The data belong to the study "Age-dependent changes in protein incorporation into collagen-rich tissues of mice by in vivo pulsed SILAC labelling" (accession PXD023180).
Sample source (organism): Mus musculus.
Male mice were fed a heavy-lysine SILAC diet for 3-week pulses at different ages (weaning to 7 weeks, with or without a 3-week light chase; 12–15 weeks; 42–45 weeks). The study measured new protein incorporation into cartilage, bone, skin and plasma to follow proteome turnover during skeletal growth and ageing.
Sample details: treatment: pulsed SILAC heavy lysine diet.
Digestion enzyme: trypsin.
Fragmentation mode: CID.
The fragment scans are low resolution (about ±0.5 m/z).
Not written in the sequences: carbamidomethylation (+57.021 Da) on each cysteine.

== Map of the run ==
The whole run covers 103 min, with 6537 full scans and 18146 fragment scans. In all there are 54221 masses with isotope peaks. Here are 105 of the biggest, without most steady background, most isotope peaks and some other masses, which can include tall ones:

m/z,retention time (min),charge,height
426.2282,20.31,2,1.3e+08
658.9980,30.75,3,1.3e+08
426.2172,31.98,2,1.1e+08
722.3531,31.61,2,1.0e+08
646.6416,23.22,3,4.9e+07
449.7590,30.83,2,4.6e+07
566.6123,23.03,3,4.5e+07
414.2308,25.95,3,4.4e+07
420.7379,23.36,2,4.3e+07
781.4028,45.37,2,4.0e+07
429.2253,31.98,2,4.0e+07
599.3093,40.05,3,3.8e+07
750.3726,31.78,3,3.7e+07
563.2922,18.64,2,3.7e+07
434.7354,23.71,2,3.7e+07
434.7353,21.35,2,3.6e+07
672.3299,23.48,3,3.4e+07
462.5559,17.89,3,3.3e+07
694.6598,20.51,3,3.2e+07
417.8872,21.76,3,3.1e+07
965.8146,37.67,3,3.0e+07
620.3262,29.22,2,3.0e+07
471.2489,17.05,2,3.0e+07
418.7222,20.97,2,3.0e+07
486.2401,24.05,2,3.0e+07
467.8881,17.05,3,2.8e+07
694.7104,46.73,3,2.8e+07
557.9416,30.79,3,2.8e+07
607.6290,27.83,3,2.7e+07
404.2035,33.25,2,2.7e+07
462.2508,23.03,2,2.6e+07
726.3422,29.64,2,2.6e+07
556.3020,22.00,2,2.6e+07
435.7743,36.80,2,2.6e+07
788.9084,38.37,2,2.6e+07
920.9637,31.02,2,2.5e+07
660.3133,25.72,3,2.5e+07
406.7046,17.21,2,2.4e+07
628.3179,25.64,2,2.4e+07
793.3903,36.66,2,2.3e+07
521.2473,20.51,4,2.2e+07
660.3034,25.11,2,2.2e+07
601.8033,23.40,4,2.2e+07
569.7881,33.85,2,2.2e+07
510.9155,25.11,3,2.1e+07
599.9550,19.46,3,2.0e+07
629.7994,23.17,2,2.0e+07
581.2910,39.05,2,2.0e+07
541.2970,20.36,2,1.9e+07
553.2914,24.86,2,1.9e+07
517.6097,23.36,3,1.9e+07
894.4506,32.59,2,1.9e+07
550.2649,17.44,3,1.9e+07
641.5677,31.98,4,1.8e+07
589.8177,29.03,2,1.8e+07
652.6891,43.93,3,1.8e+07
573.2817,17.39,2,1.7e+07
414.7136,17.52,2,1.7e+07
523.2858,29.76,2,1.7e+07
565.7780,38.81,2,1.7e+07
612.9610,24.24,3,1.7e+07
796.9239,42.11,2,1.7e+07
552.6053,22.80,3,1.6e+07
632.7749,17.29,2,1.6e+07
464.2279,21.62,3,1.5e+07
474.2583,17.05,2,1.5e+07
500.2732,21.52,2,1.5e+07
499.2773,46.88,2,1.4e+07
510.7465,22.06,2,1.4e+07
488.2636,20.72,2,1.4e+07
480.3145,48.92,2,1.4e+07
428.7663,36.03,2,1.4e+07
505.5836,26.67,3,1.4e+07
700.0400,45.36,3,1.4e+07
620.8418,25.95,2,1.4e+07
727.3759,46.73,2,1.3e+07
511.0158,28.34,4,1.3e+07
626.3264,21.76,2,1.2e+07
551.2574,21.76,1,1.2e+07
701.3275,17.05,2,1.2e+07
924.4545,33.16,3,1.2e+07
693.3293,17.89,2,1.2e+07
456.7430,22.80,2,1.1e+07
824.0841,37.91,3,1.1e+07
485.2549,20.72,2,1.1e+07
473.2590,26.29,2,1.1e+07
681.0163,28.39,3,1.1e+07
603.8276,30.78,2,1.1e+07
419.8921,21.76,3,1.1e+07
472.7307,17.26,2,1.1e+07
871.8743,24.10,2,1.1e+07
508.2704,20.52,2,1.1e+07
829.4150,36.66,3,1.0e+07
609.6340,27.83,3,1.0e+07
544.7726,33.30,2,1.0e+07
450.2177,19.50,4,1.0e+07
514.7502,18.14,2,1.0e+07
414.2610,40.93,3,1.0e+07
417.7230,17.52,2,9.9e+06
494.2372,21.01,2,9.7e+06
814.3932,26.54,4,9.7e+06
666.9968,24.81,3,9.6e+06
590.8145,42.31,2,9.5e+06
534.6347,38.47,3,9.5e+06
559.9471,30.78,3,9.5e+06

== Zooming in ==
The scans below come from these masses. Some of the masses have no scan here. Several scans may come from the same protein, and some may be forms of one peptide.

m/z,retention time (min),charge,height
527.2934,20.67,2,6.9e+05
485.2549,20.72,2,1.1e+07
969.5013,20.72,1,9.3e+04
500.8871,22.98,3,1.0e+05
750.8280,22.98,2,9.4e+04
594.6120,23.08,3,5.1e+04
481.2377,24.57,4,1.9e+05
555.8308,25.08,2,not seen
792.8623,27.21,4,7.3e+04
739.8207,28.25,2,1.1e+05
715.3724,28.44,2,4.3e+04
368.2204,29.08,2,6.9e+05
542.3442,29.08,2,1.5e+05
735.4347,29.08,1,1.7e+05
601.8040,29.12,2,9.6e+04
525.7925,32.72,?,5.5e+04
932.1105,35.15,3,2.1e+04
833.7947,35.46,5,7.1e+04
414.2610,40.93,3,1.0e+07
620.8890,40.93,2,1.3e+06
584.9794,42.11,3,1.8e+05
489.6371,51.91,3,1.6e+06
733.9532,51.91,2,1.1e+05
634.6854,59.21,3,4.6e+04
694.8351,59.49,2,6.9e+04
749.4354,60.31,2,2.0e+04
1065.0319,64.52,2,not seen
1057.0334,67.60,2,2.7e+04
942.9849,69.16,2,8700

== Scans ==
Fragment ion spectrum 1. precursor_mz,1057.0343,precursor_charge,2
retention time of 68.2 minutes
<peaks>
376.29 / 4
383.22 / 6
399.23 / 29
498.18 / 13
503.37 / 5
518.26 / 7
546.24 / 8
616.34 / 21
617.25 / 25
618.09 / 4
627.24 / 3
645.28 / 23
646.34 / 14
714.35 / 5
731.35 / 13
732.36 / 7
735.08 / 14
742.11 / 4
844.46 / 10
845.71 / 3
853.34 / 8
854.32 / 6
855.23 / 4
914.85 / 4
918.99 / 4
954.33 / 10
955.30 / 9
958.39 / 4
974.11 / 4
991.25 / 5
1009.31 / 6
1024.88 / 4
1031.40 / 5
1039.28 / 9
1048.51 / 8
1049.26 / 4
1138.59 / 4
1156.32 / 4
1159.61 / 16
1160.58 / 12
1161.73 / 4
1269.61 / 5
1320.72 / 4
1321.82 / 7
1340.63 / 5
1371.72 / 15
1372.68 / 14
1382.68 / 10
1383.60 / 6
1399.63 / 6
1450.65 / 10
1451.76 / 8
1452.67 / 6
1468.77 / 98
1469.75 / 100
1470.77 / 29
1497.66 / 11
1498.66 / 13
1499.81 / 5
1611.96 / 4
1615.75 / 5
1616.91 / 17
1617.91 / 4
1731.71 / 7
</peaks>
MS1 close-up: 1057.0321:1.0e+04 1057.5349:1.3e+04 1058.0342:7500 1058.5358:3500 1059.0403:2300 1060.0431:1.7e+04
Rank 1: VPWDFPPDTTLLDLQNNK
Match confidence: 99%
Competing matches: none close
Source protein: Decorin (Dcn, P28654)
Peak assignments:
* 1469.75 = a(13)
* 1468.77 = y(13)
* 617.25 = a(5)
* 645.28 = b(5)
* 616.34 = y(5)
* 1159.61 = y(10)
* 1371.72 = y(12)
* 735.08 = y(13)++
* 1372.68 = y(12) isotope
* 498.18 = b(4)
* 731.35 = y(6)
* 1498.66 = b(13) isotope
* 1160.58 = y(10) isotope
* 1497.66 = b(13)
* 1382.68 = b(12)
* 1450.65 = y(13)-H2O
* 954.33 = b(8)
* 844.46 = y(7)
* 732.36 = y(6) isotope
* 383.22 = b(3)
* 1383.60 = b(12) isotope
* 1269.61 = b(11)
* 1615.75 = y(14)
* 503.37 = y(4)
* 1138.59 = b(10)-H2O
* 627.24 = b(5)-H2O

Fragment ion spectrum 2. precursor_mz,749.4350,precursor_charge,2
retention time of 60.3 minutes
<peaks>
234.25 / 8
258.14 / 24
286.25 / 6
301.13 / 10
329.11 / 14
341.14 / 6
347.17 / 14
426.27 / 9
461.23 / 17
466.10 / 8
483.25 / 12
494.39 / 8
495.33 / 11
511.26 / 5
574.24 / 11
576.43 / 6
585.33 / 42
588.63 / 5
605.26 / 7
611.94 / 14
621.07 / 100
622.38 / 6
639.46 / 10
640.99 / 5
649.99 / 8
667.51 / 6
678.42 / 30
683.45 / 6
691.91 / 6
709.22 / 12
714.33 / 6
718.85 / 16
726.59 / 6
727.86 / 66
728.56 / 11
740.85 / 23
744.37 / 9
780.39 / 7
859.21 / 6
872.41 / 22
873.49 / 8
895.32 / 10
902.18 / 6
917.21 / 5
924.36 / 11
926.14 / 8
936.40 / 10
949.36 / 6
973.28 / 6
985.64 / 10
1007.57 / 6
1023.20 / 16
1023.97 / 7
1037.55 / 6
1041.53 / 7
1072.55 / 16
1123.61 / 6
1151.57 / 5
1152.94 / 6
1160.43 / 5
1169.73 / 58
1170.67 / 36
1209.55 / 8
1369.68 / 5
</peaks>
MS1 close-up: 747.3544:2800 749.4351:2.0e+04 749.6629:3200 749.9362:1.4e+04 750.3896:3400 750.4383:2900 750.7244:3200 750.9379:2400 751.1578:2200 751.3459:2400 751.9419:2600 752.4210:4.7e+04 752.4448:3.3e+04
Rank 1: [+43.0058]-VDAPSLKGLINLSK
Match confidence: 85%
Competing matches: none close
Source protein: Decorin (Dcn, P28654)
Peak assignments:
* 621.07 = y(12)++
* 1169.73 = y(11)
* 585.33 = y(11)++
* 1170.67 = y(11) isotope
* 678.42 = y(13)++
* 258.14 = b(2)
* 872.41 = y(8)
* 461.23 = y(4)
* 1072.55 = y(10)
* 329.11 = b(3)
* 347.17 = y(3)
* 611.94 = y(12)-H2O++
* 924.36 = b(9)
* 495.33 = b(5)-H2O
* 574.24 = y(5)
* 985.64 = y(9)
* 301.13 = a(3)
* 744.37 = y(7)
* 426.27 = b(4)
* 234.25 = y(2)
* 873.49 = y(8) isotope
* 1123.61 = a(11)
* 1037.55 = b(10)
* 1151.57 = b(11)

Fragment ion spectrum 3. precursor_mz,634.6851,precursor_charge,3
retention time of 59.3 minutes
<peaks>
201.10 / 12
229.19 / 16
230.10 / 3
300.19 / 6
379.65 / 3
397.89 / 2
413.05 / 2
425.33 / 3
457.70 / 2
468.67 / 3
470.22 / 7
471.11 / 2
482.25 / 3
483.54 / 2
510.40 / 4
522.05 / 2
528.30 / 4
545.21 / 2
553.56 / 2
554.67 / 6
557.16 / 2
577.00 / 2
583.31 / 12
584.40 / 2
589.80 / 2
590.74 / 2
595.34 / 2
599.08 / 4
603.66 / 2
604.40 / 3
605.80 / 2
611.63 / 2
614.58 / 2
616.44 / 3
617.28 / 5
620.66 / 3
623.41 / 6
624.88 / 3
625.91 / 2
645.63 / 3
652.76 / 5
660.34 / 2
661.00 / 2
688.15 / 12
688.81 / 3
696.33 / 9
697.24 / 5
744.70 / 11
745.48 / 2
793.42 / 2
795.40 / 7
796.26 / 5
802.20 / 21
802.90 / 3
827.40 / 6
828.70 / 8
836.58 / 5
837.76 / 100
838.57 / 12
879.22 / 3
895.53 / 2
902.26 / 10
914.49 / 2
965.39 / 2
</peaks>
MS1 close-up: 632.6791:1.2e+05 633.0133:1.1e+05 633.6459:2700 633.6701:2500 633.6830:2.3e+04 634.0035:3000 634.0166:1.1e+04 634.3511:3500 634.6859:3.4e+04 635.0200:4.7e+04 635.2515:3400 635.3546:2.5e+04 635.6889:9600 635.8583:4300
Rank 1: VEADLAGHGQEVLIGLFK[+6.0201]
Match confidence: 99%
Competing matches: none close
Source protein: Myoglobin (Mb, P04247)
Peak assignments:
* 837.76 = y(16)++
* 802.20 = y(15)++ or b(16)++
* 229.19 = b(2)
* 201.10 = a(2)
* 583.31 = y(5)
* 688.15 = y(13)++
* 744.70 = y(14)++
* 902.26 = y(17)++
* 696.33 = y(6)
* 795.40 = y(7)
* 470.22 = y(4)
* 697.24 = y(6) isotope
* 796.26 = y(7) isotope
* 528.30 = b(5)
* 599.08 = b(6)
* 471.11 = y(4) isotope
* 584.40 = y(5) isotope
* 660.34 = b(13)++

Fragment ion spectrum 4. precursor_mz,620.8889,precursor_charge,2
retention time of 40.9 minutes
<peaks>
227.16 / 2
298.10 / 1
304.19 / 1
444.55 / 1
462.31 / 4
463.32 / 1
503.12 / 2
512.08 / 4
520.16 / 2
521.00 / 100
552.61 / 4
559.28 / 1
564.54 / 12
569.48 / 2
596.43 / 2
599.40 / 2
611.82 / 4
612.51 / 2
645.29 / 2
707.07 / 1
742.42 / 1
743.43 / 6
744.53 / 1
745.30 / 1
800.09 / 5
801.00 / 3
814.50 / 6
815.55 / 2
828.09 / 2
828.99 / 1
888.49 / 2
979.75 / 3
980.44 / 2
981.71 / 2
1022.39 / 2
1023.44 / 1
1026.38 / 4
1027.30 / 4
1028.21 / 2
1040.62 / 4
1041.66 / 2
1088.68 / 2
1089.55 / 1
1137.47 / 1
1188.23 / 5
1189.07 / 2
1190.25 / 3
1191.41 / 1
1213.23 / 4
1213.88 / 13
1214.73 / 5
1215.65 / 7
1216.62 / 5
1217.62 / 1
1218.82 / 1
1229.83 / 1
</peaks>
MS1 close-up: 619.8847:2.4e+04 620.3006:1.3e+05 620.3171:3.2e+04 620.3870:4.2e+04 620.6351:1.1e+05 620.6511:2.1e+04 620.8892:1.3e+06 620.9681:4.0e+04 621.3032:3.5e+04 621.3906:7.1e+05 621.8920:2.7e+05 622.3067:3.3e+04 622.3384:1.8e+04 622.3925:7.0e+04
Rank 1: ISPEAFK[+6.0201]PLVK[+6.0201]
Match confidence: 99%
Competing matches: none close
Source protein: Decorin (Dcn, P28654)
Peak assignments:
* 521.00 = y(9)++
* 564.54 = y(10)++
* 743.43 = y(6)
* 814.50 = y(7)
* 462.31 = y(4)
* 1040.62 = y(9)
* 611.82 = precursor-H2O++
* 815.55 = y(7) isotope
* 1041.66 = y(9) isotope
* 596.43 = y(5)
* 744.53 = y(6) isotope
* 463.32 = y(4) isotope

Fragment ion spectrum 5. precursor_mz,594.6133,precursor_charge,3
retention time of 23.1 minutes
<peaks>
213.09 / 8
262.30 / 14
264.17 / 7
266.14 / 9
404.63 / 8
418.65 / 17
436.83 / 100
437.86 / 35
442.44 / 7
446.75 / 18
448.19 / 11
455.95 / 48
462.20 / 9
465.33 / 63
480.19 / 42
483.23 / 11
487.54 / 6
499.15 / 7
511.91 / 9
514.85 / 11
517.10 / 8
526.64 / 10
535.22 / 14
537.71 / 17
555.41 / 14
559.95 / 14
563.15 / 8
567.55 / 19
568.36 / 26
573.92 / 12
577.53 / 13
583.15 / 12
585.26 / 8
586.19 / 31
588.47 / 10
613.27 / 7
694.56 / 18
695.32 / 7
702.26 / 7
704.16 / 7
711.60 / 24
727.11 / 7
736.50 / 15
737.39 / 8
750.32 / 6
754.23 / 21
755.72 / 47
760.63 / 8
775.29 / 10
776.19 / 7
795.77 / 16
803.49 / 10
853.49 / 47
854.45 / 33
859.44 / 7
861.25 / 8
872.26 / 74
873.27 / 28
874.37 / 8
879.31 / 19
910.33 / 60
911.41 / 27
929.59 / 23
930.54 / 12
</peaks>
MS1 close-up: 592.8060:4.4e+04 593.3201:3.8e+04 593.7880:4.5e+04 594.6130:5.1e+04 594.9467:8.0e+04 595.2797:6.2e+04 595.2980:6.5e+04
Rank 1: GPRGDP[+15.9949]GTVGPP[+15.9949]GPM[+15.9949]GER
Match confidence: 25%
Competing matches: GPRGDP[+15.9949]GTVGPP[+15.9949]GP[+15.9949]MGER (10%)
Same sequence; the site is what is uncertain.
Source protein: Collagen alpha-2(V) chain (Col5a2, Q3U962), if the peptide is right
Peak assignments for the leading candidate:
* 436.83 = y(8)++
* 872.26 = y(8)
* 465.33 = y(9)++
* 910.33 = b(10)
* 455.95 = b(10)++
* 873.27 = y(8) isotope
* 911.41 = b(10) isotope
* 754.23 = b(8)
* 446.75 = b(10)-H2O++
* 736.50 = y(15)++
* 514.85 = y(10)++
* 483.23 = b(5)
* 775.29 = y(7)
* 702.26 = b(15)-H2O++

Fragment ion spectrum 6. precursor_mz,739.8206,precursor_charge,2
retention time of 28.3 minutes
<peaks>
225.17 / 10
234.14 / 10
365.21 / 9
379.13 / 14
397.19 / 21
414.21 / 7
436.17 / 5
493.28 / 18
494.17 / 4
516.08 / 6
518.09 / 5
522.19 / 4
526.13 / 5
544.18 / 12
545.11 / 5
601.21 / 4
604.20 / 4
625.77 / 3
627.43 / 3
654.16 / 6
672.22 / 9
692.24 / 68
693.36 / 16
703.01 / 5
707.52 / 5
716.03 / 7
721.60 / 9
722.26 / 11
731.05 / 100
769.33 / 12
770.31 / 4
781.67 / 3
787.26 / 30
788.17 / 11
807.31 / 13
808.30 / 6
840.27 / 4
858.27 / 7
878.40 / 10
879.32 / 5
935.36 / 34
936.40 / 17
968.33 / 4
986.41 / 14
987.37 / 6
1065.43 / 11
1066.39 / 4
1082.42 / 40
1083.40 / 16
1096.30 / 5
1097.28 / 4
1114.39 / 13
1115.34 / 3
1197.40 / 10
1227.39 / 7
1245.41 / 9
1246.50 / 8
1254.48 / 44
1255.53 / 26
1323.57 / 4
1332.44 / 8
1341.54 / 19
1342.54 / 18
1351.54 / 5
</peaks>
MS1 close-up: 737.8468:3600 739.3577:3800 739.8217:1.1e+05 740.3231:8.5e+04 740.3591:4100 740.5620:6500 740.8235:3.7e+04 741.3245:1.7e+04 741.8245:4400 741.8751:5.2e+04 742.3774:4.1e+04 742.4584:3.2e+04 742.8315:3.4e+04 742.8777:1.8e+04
Rank 1: HSGDFGADAQGAMSK
Match confidence: 99%
Competing matches: none close
Source protein: Myoglobin (Mb, P04247)
Peak assignments:
* 731.05 = precursor-H2O++
* 692.24 = y(7)
* 1254.48 = y(13)
* 1082.42 = y(11)
* 935.36 = y(10)
* 787.26 = b(8)
* 1255.53 = y(13) isotope
* 397.19 = b(4)
* 1341.54 = y(14)
* 1342.54 = y(14) isotope
* 493.28 = y(5)
* 936.40 = y(10) isotope
* 1083.40 = y(11) isotope
* 693.36 = y(7) isotope
* 986.41 = b(10)
* 379.13 = b(4)-H2O
* 807.31 = y(8)
* 1114.39 = b(12)
* 769.33 = b(8)-H2O
* 544.18 = b(5)
* 1065.43 = y(11)-NH3
* 788.17 = b(8) isotope
* 225.17 = b(2)
* 878.40 = y(9)
* 1197.40 = y(12)
* 234.14 = y(2)
* 1245.41 = b(13)
* 365.21 = y(3)
* 672.22 = b(7)
* 1332.44 = b(14)
* 1246.50 = b(13) isotope
* 858.27 = b(9)
* 1227.39 = b(13)-H2O
* 654.16 = b(7)-H2O
* 808.30 = y(8) isotope
* 987.37 = b(10) isotope
* 879.32 = y(9) isotope
* 526.13 = b(5)-H2O
* 545.11 = b(5) isotope
* 436.17 = y(4)
* 522.19 = b(11)++
* 601.21 = b(6)
* 1066.39 = y(11)-NH3 isotope
* 968.33 = b(10)-H2O
* 1323.57 = y(14)-H2O
* 770.31 = b(8)-H2O isotope
* 840.27 = b(9)-H2O
* 604.20 = y(6)-NH3
* 494.17 = y(5) isotope
* 1115.34 = b(12) isotope

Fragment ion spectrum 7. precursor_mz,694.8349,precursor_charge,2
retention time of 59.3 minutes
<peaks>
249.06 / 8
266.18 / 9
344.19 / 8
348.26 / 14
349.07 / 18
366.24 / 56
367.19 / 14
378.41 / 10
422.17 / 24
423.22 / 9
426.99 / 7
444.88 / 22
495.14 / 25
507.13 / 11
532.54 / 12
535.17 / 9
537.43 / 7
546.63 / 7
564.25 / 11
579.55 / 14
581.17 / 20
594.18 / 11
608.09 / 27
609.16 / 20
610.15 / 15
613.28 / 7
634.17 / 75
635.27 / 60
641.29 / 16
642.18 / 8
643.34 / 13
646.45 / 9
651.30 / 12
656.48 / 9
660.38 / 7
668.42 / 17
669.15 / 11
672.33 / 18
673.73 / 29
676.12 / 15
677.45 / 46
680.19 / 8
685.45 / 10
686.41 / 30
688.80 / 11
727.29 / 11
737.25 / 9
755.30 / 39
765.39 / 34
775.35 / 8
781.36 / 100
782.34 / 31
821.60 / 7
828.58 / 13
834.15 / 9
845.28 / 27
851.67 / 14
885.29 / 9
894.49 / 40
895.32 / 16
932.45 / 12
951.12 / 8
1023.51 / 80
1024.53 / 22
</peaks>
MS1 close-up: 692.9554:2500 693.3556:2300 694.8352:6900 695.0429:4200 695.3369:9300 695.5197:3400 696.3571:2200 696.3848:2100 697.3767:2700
Rank 1: YW[+15.9949]EIFPNTFR
Match confidence: 90%
Competing matches: none close
Source protein: Decorin (Dcn, P28654)
Peak assignments:
* 781.36 = y(6)
* 1023.51 = y(8)
* 634.17 = y(5)
* 366.24 = b(2)
* 894.49 = y(7)
* 755.30 = b(5)
* 782.34 = y(6) isotope
* 495.14 = b(3)
* 1024.53 = y(8) isotope
* 895.32 = y(7) isotope
* 367.19 = b(2) isotope
* 727.29 = a(5)
* 423.22 = y(3)
* 737.25 = b(5)-H2O
* 613.28 = y(9)++
* 537.43 = y(4)

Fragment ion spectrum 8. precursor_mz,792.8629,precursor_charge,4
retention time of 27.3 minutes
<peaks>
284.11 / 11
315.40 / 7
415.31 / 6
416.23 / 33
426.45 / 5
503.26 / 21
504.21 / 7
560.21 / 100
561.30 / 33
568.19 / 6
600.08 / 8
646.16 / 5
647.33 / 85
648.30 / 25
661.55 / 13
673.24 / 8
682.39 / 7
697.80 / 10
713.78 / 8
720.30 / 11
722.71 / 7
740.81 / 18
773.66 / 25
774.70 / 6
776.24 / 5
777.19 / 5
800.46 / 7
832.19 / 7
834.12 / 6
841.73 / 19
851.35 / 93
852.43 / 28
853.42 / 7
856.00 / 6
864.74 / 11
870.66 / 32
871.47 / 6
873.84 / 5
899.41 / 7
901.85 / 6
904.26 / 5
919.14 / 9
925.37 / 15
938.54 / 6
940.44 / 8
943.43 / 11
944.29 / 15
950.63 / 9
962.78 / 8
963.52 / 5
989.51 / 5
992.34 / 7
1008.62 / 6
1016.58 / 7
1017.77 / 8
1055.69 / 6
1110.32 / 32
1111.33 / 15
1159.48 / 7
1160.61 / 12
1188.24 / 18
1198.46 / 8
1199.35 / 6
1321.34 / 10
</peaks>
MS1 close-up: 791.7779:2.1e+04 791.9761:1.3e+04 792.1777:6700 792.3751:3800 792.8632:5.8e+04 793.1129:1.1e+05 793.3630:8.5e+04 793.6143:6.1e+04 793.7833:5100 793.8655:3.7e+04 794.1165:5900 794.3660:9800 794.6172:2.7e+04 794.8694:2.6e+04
Rank 1: GPEGPPGKP[+15.9949]GEDGEP[+15.9949]GRNGNTGEVGFSGSP[+15.9949]GAR
Match confidence: 30%
Competing matches: GPEGPP[+15.9949]GKPGEDGEP[+15.9949]GRNGNTGEVGFSGSP[+15.9949]GAR (5%)
Same sequence; the site is what is uncertain.
Source protein: Collagen alpha-2(V) chain (Col5a2, Q3U962), if the peptide is right
Peak assignments for the leading candidate:
* 560.21 = y(6)
* 851.35 = y(9)
* 647.33 = y(7)
* 416.23 = y(4)
* 561.30 = y(6) isotope
* 1110.32 = b(23)++
* 870.66 = b(27)+++
* 852.43 = y(9) isotope
* 648.30 = y(7) isotope
* 773.66 = b(24)+++ or y(24)-H2O+++
* 503.26 = y(5)
* 841.73 = b(26)+++
* 1188.24 = b(25)++
* 925.37 = y(19)++
* 943.43 = y(29)+++
* 720.30 = b(8)
* 284.11 = b(3)
* 504.21 = y(5) isotope
* 989.51 = y(20)++

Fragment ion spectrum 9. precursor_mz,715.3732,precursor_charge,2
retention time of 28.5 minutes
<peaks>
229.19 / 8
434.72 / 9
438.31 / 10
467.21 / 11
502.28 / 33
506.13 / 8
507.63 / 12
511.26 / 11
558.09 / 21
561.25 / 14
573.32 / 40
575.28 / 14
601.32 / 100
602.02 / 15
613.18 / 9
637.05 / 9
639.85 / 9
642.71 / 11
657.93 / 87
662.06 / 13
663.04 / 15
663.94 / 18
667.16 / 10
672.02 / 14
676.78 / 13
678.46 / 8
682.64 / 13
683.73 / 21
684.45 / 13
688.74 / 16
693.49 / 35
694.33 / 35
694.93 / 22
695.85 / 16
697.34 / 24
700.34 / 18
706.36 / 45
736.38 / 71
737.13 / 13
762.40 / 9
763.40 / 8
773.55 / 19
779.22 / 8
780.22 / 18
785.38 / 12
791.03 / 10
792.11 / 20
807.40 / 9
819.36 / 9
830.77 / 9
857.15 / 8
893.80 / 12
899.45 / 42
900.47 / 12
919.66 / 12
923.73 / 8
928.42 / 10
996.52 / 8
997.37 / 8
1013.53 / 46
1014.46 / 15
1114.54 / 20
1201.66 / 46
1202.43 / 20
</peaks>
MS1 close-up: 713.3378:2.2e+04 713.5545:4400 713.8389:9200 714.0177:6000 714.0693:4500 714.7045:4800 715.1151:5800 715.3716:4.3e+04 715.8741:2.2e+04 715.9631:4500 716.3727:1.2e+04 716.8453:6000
Rank 1: DISTNYYASQK[+6.0201]K[+6.0201]
Match confidence: 99%
Competing matches: none close
Source protein: Endoplasmin (Hsp90b1, P08113)
Peak assignments:
* 601.32 = y(10)++
* 657.93 = y(11)++
* 736.38 = y(6)
* 1201.66 = y(10)
* 1013.53 = y(8)
* 706.36 = precursor-H2O++
* 899.45 = y(7)
* 573.32 = y(5)
* 694.33 = b(6)
* 502.28 = y(4)
* 1114.54 = y(9)
* 1014.46 = y(8) isotope
* 900.47 = y(7) isotope
* 928.42 = b(8)
* 996.52 = y(8)-NH3
* 229.19 = b(2)

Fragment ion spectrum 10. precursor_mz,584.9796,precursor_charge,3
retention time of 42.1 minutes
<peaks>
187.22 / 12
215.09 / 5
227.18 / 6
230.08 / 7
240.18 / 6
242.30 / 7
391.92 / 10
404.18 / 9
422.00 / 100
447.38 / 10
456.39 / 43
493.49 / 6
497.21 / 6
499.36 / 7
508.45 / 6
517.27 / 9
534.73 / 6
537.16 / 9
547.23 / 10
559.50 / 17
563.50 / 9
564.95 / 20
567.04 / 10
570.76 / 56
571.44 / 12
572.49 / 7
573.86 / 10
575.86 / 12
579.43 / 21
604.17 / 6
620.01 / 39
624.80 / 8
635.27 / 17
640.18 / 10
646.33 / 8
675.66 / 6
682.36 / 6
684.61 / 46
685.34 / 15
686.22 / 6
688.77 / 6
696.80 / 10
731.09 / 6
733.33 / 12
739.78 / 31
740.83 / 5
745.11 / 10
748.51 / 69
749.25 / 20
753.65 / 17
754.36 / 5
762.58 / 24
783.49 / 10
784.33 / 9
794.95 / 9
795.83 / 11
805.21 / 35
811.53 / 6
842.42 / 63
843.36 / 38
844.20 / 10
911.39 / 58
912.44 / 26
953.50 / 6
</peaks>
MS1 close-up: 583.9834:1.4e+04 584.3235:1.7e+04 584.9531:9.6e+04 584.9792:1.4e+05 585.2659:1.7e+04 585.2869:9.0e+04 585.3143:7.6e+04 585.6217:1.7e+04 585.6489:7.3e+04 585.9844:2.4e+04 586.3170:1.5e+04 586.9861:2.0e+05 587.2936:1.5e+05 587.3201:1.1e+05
Rank 1: [+43.0058]-TLQELRVHENEITK
Match confidence: 65%
Competing matches: none close
Source protein: Decorin (Dcn, P28654), if the peptide is right
Peak assignments:
* 422.00 = b(10)+++
* 748.51 = y(12)++
* 684.61 = y(11)++
* 620.01 = y(10)++
* 805.21 = y(13)++
* 753.65 = b(12)++
* 733.33 = y(6)
* 696.80 = b(11)++
* 537.16 = y(13)+++
* 794.95 = b(13)-H2O++
* 563.50 = y(9)++
* 240.18 = b(2)-H2O
* 604.17 = y(5)
* 497.21 = b(4)-H2O

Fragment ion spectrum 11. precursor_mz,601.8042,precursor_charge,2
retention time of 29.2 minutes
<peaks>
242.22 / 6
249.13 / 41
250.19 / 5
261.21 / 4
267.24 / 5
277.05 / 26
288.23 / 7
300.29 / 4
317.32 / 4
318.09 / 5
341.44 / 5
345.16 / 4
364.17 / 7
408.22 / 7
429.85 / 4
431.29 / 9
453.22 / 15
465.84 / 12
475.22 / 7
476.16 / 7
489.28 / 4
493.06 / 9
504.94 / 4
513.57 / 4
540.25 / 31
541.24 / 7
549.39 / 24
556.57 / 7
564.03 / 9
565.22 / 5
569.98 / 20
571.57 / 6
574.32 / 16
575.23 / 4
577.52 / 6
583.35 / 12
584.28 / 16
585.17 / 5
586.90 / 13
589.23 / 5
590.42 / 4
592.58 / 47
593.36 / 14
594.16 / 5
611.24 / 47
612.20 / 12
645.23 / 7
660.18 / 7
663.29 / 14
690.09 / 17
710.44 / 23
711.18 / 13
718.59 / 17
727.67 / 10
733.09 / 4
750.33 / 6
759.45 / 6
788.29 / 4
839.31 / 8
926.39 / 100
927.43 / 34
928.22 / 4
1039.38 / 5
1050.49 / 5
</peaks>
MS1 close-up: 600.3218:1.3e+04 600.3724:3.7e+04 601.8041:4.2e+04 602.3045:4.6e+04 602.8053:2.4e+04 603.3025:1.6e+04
Rank 1: YLSEVASGENK[+6.0201]
Match confidence: 99%
Competing matches: none close
Source protein: 14-3-3 protein beta/alpha (Ywhab, Q9CQV8)
Peak assignments:
* 926.39 = y(9)
* 611.24 = y(6)
* 592.58 = precursor-H2O++
* 249.13 = a(2)
* 927.43 = y(9) isotope
* 540.25 = y(5)
* 277.05 = b(2)
* 710.44 = y(7)
* 574.32 = b(5)-H2O
* 453.22 = y(4)
* 663.29 = b(6)
* 612.20 = y(6) isotope
* 493.06 = b(4)
* 839.31 = y(8)
* 364.17 = b(3)
* 645.23 = b(6)-H2O
* 475.22 = b(4)-H2O
* 541.24 = y(5) isotope
* 750.33 = b(7)
* 267.24 = y(2)
* 1050.49 = b(10)
* 575.23 = b(5)-H2O isotope

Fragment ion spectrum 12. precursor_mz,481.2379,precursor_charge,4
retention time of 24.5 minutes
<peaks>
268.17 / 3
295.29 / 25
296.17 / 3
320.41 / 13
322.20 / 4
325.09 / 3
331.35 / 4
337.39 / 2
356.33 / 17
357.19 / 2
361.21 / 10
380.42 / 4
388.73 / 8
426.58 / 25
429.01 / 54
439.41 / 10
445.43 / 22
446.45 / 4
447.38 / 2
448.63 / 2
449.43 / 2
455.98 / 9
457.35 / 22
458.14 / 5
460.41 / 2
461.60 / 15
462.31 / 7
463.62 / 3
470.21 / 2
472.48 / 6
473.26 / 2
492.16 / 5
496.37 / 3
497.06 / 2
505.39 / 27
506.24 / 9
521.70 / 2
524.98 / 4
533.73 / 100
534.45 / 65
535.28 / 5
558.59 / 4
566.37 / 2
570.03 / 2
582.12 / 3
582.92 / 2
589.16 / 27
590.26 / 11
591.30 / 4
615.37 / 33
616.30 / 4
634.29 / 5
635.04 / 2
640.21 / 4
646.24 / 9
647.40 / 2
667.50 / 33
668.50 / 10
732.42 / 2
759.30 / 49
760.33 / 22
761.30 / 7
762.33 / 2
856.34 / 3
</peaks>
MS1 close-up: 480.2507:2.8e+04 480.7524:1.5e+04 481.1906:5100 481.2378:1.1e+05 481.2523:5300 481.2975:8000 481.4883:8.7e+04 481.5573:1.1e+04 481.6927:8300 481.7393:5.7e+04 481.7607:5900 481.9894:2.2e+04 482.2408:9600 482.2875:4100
Rank 1: RGPRGDP[+15.9949]GTVGPP[+15.9949]GPMGER
Match confidence: 60%
Competing matches: none close
Source protein: Collagen alpha-2(V) chain (Col5a2, Q3U962), if the peptide is right
Peak assignments:
* 533.73 = b(11)++
* 429.01 = y(8)++
* 759.30 = y(7)
* 667.50 = b(14)++
* 505.39 = b(10)++
* 589.16 = y(5)
* 295.29 = y(5)++
* 457.35 = y(9)++
* 760.33 = y(7) isotope
* 445.43 = b(14)+++
* 356.33 = b(11)+++
* 320.41 = b(6)++
* 590.26 = y(5) isotope
* 361.21 = y(3)
* 646.24 = y(6)
* 455.98 = b(9)++
* 388.73 = b(12)+++
* 492.16 = y(4)
* 856.34 = y(8)
* 647.40 = y(6) isotope

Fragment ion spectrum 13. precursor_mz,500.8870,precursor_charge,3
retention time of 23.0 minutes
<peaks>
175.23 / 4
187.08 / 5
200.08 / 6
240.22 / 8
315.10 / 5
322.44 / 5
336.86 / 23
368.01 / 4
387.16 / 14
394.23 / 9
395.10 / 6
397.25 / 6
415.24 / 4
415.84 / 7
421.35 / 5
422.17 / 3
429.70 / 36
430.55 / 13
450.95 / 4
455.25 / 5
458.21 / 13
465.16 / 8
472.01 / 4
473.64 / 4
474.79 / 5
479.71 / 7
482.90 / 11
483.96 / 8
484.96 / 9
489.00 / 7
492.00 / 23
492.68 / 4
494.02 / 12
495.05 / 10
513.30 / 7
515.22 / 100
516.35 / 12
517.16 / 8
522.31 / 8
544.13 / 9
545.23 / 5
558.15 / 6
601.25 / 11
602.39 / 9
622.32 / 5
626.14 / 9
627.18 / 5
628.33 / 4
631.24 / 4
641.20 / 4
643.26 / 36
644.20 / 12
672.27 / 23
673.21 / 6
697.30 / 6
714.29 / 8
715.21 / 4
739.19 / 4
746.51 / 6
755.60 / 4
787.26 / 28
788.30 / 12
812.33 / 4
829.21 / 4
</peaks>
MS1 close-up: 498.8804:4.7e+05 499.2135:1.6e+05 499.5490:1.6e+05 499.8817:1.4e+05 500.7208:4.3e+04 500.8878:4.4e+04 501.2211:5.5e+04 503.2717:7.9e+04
Compared with scan 6, the neutral mass is about 22.01 Da heavier. Recurring here: that scan's b(4), b(5), b(6), b(7), b(8) and b(11)++. Moved by the same mass: that scan's y(3) to 387.16, y(4) to 458.21, y(5) to 515.22, y(7) to 714.29.
Rank 1: HSGDFGADAQGAM[+15.9949]SK[+6.0201]
Match confidence: 99%
Competing matches: none close
Source protein: Myoglobin (Mb, P04247)
Peak assignments:
* 515.22 = y(5)
* 429.70 = b(9)++
* 643.26 = y(6)
* 787.26 = b(8)
* 336.86 = b(7)++
* 672.27 = b(7)
* 387.16 = y(3)
* 458.21 = y(4)
* 788.30 = b(8) isotope
* 516.35 = y(5) isotope
* 644.20 = y(6) isotope
* 494.02 = b(10)++
* 601.25 = b(6)
* 544.13 = b(5)
* 394.23 = b(8)++
* 522.31 = b(11)++
* 240.22 = y(2)
* 714.29 = y(7)
* 397.25 = b(4)
* 415.24 = y(8)++
* 631.24 = b(13)++
* 715.21 = y(7) isotope

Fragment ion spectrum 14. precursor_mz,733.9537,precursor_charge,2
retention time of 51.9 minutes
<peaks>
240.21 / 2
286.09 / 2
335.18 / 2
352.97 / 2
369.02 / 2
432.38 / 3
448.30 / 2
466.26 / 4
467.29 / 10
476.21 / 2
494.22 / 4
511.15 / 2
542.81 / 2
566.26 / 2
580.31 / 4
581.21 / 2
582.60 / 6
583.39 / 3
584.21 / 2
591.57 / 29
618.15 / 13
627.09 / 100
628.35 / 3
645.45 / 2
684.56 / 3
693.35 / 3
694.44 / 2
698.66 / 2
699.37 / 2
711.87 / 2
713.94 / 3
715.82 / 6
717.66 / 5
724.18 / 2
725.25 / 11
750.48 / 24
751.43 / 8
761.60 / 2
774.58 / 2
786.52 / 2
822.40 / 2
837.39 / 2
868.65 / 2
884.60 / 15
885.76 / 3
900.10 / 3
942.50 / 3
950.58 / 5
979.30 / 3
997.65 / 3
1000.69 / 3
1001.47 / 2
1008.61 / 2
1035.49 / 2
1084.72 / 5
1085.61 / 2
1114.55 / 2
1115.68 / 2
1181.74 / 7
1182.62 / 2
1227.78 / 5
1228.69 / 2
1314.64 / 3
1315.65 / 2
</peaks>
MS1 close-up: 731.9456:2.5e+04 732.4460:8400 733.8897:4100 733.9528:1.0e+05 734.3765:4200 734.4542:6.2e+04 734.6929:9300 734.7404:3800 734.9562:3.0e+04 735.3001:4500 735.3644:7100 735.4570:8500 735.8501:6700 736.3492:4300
Rank 1: VDAPSLK[+6.0201]GLINLSK[+6.0201]
Match confidence: 99%
Competing matches: none close
Source protein: Decorin (Dcn, P28654)
Peak assignments:
* 627.09 = y(12)++
* 591.57 = y(11)++
* 750.48 = y(7)
* 884.60 = y(8)
* 618.15 = y(12)-H2O++
* 725.25 = precursor-H2O++
* 467.29 = y(4)
* 751.43 = y(7) isotope
* 1181.74 = y(11)
* 1227.78 = b(12)
* 1084.72 = y(10)
* 580.31 = y(5)
* 997.65 = y(9)
* 693.35 = y(6)
* 1000.69 = b(10)
* 885.76 = y(8) isotope
* 684.56 = y(13)++
* 1314.64 = b(13)
* 1182.62 = y(11) isotope
* 240.21 = y(2)
* 1114.55 = b(11)
* 286.09 = b(3)
* 542.81 = y(10)++
* 774.58 = b(8)
* 1228.69 = b(12) isotope
* 1115.68 = b(11) isotope
* 1085.61 = y(10) isotope
* 1315.65 = b(13) isotope
* 699.37 = b(7)-H2O

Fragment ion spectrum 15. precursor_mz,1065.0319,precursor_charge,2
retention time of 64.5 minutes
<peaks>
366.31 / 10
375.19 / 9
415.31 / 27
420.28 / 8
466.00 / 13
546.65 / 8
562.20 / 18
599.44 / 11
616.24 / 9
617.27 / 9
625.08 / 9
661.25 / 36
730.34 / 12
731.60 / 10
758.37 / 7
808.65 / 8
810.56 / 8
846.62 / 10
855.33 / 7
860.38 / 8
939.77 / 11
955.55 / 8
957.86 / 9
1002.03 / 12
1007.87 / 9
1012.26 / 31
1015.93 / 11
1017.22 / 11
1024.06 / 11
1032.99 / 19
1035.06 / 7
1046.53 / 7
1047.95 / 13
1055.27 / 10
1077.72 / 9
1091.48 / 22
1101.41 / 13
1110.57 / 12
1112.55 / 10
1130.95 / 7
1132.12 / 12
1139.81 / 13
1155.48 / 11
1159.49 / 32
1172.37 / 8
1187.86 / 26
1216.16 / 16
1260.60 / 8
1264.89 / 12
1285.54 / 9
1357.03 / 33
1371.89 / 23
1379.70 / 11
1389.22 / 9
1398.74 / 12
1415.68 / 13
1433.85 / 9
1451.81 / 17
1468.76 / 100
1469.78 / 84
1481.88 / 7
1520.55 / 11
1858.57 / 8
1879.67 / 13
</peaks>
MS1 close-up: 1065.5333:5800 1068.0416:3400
Rank 1: VP[+15.9949]WDFPPDTTLLDLQNNK
Match confidence: 40%
Competing matches: VPW[+15.9949]DFPPDTTLLDLQNNK (35%)
Same sequence; the site is what is uncertain.
Source protein: Decorin (Dcn, P28654), if the peptide is right
Peak assignments for the leading candidate:
* 1468.76 = y(13)
* 1469.78 = y(13) isotope
* 661.25 = b(5)
* 1159.49 = y(10)
* 1451.81 = y(13)-NH3
* 730.34 = a(6)
* 1398.74 = b(12)
* 616.24 = y(5)
* 1285.54 = b(11)
* 375.19 = y(3)
* 808.65 = y(14)++
* 855.33 = b(7)
* 758.37 = b(6)

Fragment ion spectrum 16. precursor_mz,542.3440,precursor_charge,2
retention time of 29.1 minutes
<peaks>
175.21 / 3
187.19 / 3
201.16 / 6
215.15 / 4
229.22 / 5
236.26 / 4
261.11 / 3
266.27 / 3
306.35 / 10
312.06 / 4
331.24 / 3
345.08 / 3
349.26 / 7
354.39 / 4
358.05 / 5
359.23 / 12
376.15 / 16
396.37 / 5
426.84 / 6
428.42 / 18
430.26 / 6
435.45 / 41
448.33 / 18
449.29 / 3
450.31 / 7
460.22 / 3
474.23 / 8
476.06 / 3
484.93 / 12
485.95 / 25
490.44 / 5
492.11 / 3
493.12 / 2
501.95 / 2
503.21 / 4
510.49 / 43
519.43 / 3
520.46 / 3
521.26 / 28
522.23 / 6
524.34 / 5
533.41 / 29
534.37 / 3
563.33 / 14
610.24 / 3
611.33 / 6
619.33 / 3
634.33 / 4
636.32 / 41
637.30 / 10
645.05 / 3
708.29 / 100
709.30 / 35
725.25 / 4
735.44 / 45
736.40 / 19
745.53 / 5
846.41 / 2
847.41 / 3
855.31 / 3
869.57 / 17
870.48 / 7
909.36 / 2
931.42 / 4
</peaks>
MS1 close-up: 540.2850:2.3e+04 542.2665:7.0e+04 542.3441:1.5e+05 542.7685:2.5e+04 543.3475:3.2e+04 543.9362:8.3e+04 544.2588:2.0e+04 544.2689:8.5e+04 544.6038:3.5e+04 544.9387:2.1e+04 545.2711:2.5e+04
Rank 1: ITK[+6.0201]VDAPSLK[+6.0201]
Match confidence: 99%
Competing matches: none close
Source protein: Decorin (Dcn, P28654)
Peak assignments:
* 735.44 = y(7)
* 435.45 = y(8)++
* 636.32 = y(6)
* 533.41 = precursor-H2O++
* 521.26 = y(5)
* 485.95 = y(9)++
* 736.40 = y(7) isotope
* 448.33 = b(4)
* 869.57 = y(8)
* 563.33 = b(5)
* 359.23 = y(7)-H2O++
* 637.30 = y(6) isotope
* 450.31 = y(4)
* 349.26 = b(3)
* 870.48 = y(8) isotope
* 430.26 = b(4)-H2O
* 522.23 = y(5) isotope
* 215.15 = b(2)
* 634.33 = b(6)
* 449.29 = b(4) isotope
* 266.27 = y(2)
* 331.24 = b(3)-H2O
* 187.19 = a(2)
* 619.33 = y(6)-NH3

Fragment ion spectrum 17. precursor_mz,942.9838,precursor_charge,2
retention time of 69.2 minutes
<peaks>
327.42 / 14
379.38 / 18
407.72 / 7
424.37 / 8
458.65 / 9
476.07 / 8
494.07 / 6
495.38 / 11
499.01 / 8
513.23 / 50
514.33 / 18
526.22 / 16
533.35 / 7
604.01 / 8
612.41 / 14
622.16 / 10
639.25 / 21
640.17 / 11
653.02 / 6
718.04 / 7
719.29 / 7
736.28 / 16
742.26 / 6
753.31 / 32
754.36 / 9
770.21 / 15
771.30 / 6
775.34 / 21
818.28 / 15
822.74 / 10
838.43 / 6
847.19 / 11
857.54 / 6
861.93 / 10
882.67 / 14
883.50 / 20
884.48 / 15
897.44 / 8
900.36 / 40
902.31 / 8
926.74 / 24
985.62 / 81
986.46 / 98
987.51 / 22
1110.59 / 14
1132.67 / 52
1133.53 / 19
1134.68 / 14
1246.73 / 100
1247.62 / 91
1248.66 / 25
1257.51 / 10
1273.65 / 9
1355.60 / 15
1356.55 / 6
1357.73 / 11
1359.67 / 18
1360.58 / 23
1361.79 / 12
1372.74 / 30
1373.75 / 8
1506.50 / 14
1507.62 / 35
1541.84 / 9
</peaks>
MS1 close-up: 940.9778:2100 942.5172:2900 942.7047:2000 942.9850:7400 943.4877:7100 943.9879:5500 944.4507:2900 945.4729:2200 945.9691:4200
Rank 1: YSQFINFPIYVWSSK[+6.0201]
Match confidence: 99%
Competing matches: none close
Source protein: Endoplasmin (Hsp90b1, P08113)
Peak assignments:
* 1246.73 = y(10)
* 1247.62 = y(10) isotope
* 985.62 = y(8)
* 1132.67 = y(9)
* 513.23 = y(4)
* 900.36 = b(7)
* 753.31 = b(6)
* 1372.74 = b(11)
* 775.34 = y(6)
* 639.25 = b(5)
* 1133.53 = y(9) isotope
* 1359.67 = y(11)
* 514.33 = y(4) isotope
* 526.22 = b(4)
* 736.28 = b(6)-NH3
* 1355.60 = b(11)-NH3
* 612.41 = y(5)
* 1110.59 = b(9)
* 640.17 = b(5) isotope
* 622.16 = b(5)-NH3
* 861.93 = y(14)++
* 754.36 = b(6) isotope
* 1273.65 = b(10)
* 1373.75 = b(11) isotope
* 1356.55 = b(11)-NH3 isotope

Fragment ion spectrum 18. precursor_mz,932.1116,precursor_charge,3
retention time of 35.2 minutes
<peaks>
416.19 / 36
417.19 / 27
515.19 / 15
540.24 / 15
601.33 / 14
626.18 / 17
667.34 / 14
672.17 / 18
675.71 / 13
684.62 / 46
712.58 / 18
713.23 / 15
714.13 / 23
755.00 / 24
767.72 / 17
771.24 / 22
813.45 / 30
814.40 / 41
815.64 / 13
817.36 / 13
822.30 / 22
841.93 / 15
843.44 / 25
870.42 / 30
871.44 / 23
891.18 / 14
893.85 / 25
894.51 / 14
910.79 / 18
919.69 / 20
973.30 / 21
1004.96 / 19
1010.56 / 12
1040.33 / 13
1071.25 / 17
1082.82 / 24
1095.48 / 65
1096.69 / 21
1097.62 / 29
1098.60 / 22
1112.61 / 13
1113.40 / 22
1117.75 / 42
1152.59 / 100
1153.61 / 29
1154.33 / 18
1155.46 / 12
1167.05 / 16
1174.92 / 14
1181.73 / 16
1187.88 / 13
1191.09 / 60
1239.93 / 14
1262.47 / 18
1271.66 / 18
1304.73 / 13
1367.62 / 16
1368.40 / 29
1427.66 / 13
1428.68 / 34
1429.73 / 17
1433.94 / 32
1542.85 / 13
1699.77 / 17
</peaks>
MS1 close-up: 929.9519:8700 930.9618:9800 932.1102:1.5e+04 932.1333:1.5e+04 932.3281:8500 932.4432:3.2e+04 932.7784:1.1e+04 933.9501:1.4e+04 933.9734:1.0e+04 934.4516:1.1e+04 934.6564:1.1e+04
Rank 1: GNP[+15.9949]GSRGENGPTGAVGFAGPQGPDGQP[+15.9949]GVK
Match confidence: 35%
Competing matches: none close
Source protein: Collagen alpha-2(V) chain (Col5a2, Q3U962), if the peptide is right
Peak assignments:
* 1152.59 = y(12)
* 1095.48 = y(11)
* 684.62 = b(15)++
* 416.19 = y(4)
* 813.45 = y(8)
* 870.42 = y(9)
* 1097.62 = b(24)++
* 1153.61 = y(12) isotope
* 755.00 = y(16)-H2O++
* 771.24 = b(8)
* 1699.77 = b(19)
* 1367.62 = b(15)
* 601.33 = y(6)
* 1427.66 = y(15)

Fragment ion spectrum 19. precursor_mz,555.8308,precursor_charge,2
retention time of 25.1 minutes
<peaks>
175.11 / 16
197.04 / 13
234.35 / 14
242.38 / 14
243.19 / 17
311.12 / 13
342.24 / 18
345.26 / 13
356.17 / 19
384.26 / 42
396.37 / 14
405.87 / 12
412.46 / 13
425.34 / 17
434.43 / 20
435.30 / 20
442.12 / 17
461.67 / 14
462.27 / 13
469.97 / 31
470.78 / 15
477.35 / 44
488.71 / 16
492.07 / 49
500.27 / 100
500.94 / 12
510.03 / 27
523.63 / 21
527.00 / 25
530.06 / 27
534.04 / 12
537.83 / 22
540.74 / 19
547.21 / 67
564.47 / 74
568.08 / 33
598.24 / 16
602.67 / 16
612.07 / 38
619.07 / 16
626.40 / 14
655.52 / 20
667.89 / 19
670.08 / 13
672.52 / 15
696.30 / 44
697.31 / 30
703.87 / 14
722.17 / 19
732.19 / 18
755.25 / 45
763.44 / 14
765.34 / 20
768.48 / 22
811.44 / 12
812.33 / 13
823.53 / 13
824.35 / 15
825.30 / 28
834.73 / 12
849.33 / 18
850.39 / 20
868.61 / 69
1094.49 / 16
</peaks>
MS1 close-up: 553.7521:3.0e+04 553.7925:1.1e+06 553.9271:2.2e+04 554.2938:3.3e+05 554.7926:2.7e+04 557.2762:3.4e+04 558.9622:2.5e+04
Rank 1: NQLK[+6.0201]ELPEK[+6.0201]
Match confidence: 95%
Competing matches: none close
Source protein: Decorin (Dcn, P28654)
Peak assignments:
* 868.61 = y(7)
* 492.07 = y(4)
* 755.25 = y(6)
* 850.39 = y(7)-H2O
* 356.17 = b(3)
* 732.19 = b(6)
* 619.07 = b(5)
* 311.12 = y(5)++
* 812.33 = b(7)-NH3
* 811.44 = b(7)-H2O

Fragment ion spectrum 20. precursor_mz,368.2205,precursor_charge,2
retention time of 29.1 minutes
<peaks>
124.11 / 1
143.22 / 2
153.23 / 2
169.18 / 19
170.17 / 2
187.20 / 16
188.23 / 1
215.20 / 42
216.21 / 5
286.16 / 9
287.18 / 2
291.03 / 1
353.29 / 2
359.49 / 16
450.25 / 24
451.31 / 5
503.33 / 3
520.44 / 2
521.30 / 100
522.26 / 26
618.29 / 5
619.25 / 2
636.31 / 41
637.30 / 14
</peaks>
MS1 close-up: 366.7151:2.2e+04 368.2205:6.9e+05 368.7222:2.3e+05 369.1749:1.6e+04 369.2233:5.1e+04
Compared with scan 16, the neutral mass is about 348.25 Da lighter. Recurring here: scan 16's y(4), y(5) and y(6). Moved by the same mass: scan 16's b(5) to 215.20 (b(2) here), b(6) to 286.16 (b(3) here).
Rank 1: VDAPSLK[+6.0201]
Match confidence: 99%
Competing matches: none close
Source protein: Decorin (Dcn, P28654)
Peak assignments:
* 521.30 = y(5)
* 215.20 = b(2)
* 636.31 = y(6)
* 522.26 = y(5) isotope
* 450.25 = y(4)
* 359.49 = precursor-H2O++
* 187.20 = a(2)
* 637.30 = y(6) isotope
* 286.16 = b(3)
* 618.29 = y(6)-H2O
* 451.31 = y(4) isotope
* 503.33 = y(5)-H2O
* 619.25 = y(6)-H2O isotope
* 353.29 = y(3)

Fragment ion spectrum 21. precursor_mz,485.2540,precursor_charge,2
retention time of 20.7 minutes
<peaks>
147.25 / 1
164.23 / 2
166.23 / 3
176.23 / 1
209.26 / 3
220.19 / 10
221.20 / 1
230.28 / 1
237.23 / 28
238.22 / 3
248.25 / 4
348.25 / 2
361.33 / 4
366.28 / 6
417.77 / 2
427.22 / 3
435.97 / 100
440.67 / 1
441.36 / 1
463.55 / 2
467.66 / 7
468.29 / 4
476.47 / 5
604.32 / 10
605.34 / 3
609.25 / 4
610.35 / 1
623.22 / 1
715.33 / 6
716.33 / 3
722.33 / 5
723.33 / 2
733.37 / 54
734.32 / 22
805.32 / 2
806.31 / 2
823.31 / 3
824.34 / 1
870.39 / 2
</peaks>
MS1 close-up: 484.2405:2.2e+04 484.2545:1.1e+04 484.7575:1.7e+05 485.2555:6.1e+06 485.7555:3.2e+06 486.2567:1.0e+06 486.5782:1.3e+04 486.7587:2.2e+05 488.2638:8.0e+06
Rank 1: VHENEITK
Match confidence: 99%
Competing matches: none close
Source protein: Decorin (Dcn, P28654)
Peak assignments:
* 435.97 = y(7)++
* 733.37 = y(6)
* 237.23 = b(2)
* 734.32 = y(6) isotope
* 220.19 = b(2)-NH3
* 604.32 = y(5)
* 715.33 = y(6)-H2O
* 366.28 = b(3)
* 476.47 = precursor-H2O++
* 722.33 = b(6)
* 248.25 = y(2)
* 361.33 = y(3)
* 609.25 = b(5)
* 209.26 = a(2)
* 605.34 = y(5) isotope
* 823.31 = b(7)
* 805.32 = b(7)-H2O
* 723.33 = b(6) isotope
* 824.34 = b(7) isotope
* 610.35 = b(5) isotope

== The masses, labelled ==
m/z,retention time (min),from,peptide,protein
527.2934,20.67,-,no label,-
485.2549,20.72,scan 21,VHENEITK,Dcn
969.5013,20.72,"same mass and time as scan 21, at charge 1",VHENEITK,Dcn
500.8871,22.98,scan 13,HSGDFGADAQGAM[+15.9949]SK[+6.0201],Mb
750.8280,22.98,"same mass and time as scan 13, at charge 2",HSGDFGADAQGAM[+15.9949]SK[+6.0201],Mb
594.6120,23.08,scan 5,GPRGDP[+15.9949]GTVGPP[+15.9949]GPM[+15.9949]GER (only a guess),"Col5a2, if the peptide is right"
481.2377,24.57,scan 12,RGPRGDP[+15.9949]GTVGPP[+15.9949]GPMGER (uncertain),"Col5a2, if the peptide is right"
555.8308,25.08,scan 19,NQLK[+6.0201]ELPEK[+6.0201],Dcn
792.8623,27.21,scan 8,GPEGPPGKP[+15.9949]GEDGEP[+15.9949]GRNGNTGEVGFSGSP[+15.9949]GAR (only a guess),"Col5a2, if the peptide is right"
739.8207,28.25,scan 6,HSGDFGADAQGAMSK,Mb
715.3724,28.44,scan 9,DISTNYYASQK[+6.0201]K[+6.0201],Hsp90b1
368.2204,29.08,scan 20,VDAPSLK[+6.0201],Dcn
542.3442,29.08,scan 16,ITK[+6.0201]VDAPSLK[+6.0201],Dcn
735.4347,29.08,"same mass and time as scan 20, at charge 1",VDAPSLK[+6.0201],Dcn
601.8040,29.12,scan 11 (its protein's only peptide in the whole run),YLSEVASGENK[+6.0201],Ywhab (rests on one peptide)
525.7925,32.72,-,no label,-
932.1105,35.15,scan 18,GNP[+15.9949]GSRGENGPTGAVGFAGPQGPDGQP[+15.9949]GVK (only a guess),"Col5a2, if the peptide is right"
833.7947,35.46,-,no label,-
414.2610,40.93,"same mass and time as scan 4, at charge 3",ISPEAFK[+6.0201]PLVK[+6.0201],Dcn
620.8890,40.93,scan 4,ISPEAFK[+6.0201]PLVK[+6.0201],Dcn
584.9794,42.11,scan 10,[+43.0058]-TLQELRVHENEITK (uncertain),"Dcn, if the peptide is right"
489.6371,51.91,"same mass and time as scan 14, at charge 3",VDAPSLK[+6.0201]GLINLSK[+6.0201],Dcn
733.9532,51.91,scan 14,VDAPSLK[+6.0201]GLINLSK[+6.0201],Dcn
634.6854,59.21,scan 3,VEADLAGHGQEVLIGLFK[+6.0201],Mb
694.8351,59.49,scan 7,YW[+15.9949]EIFPNTFR,Dcn
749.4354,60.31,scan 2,[+43.0058]-VDAPSLKGLINLSK,Dcn
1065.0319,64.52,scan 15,VP[+15.9949]WDFPPDTTLLDLQNNK (only a guess),"Dcn, if the peptide is right"
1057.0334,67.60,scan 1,VPWDFPPDTTLLDLQNNK,Dcn
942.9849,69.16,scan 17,YSQFINFPIYVWSSK[+6.0201],Hsp90b1

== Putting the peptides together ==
- Scans 1, 2, 4, 7, 14, 16, 19, 20 and 21: 8 peptides of Decorin (Dcn, P28654). These scans cover residues 70-87, 115-125, 134-142, 152-159, 228-244 and 331-340 of its 354 residues. Scans 10 and 15 may belong here too.
- Scans 3, 6 and 13: 2 peptides of Myoglobin (Mb, P04247). These scans cover residues 18-35 and 120-134 of its 154 residues.
- Scans 9 and 17: 2 peptides of Endoplasmin (Hsp90b1, P08113). These scans cover residues 271-285 and 672-683 of its 802 residues.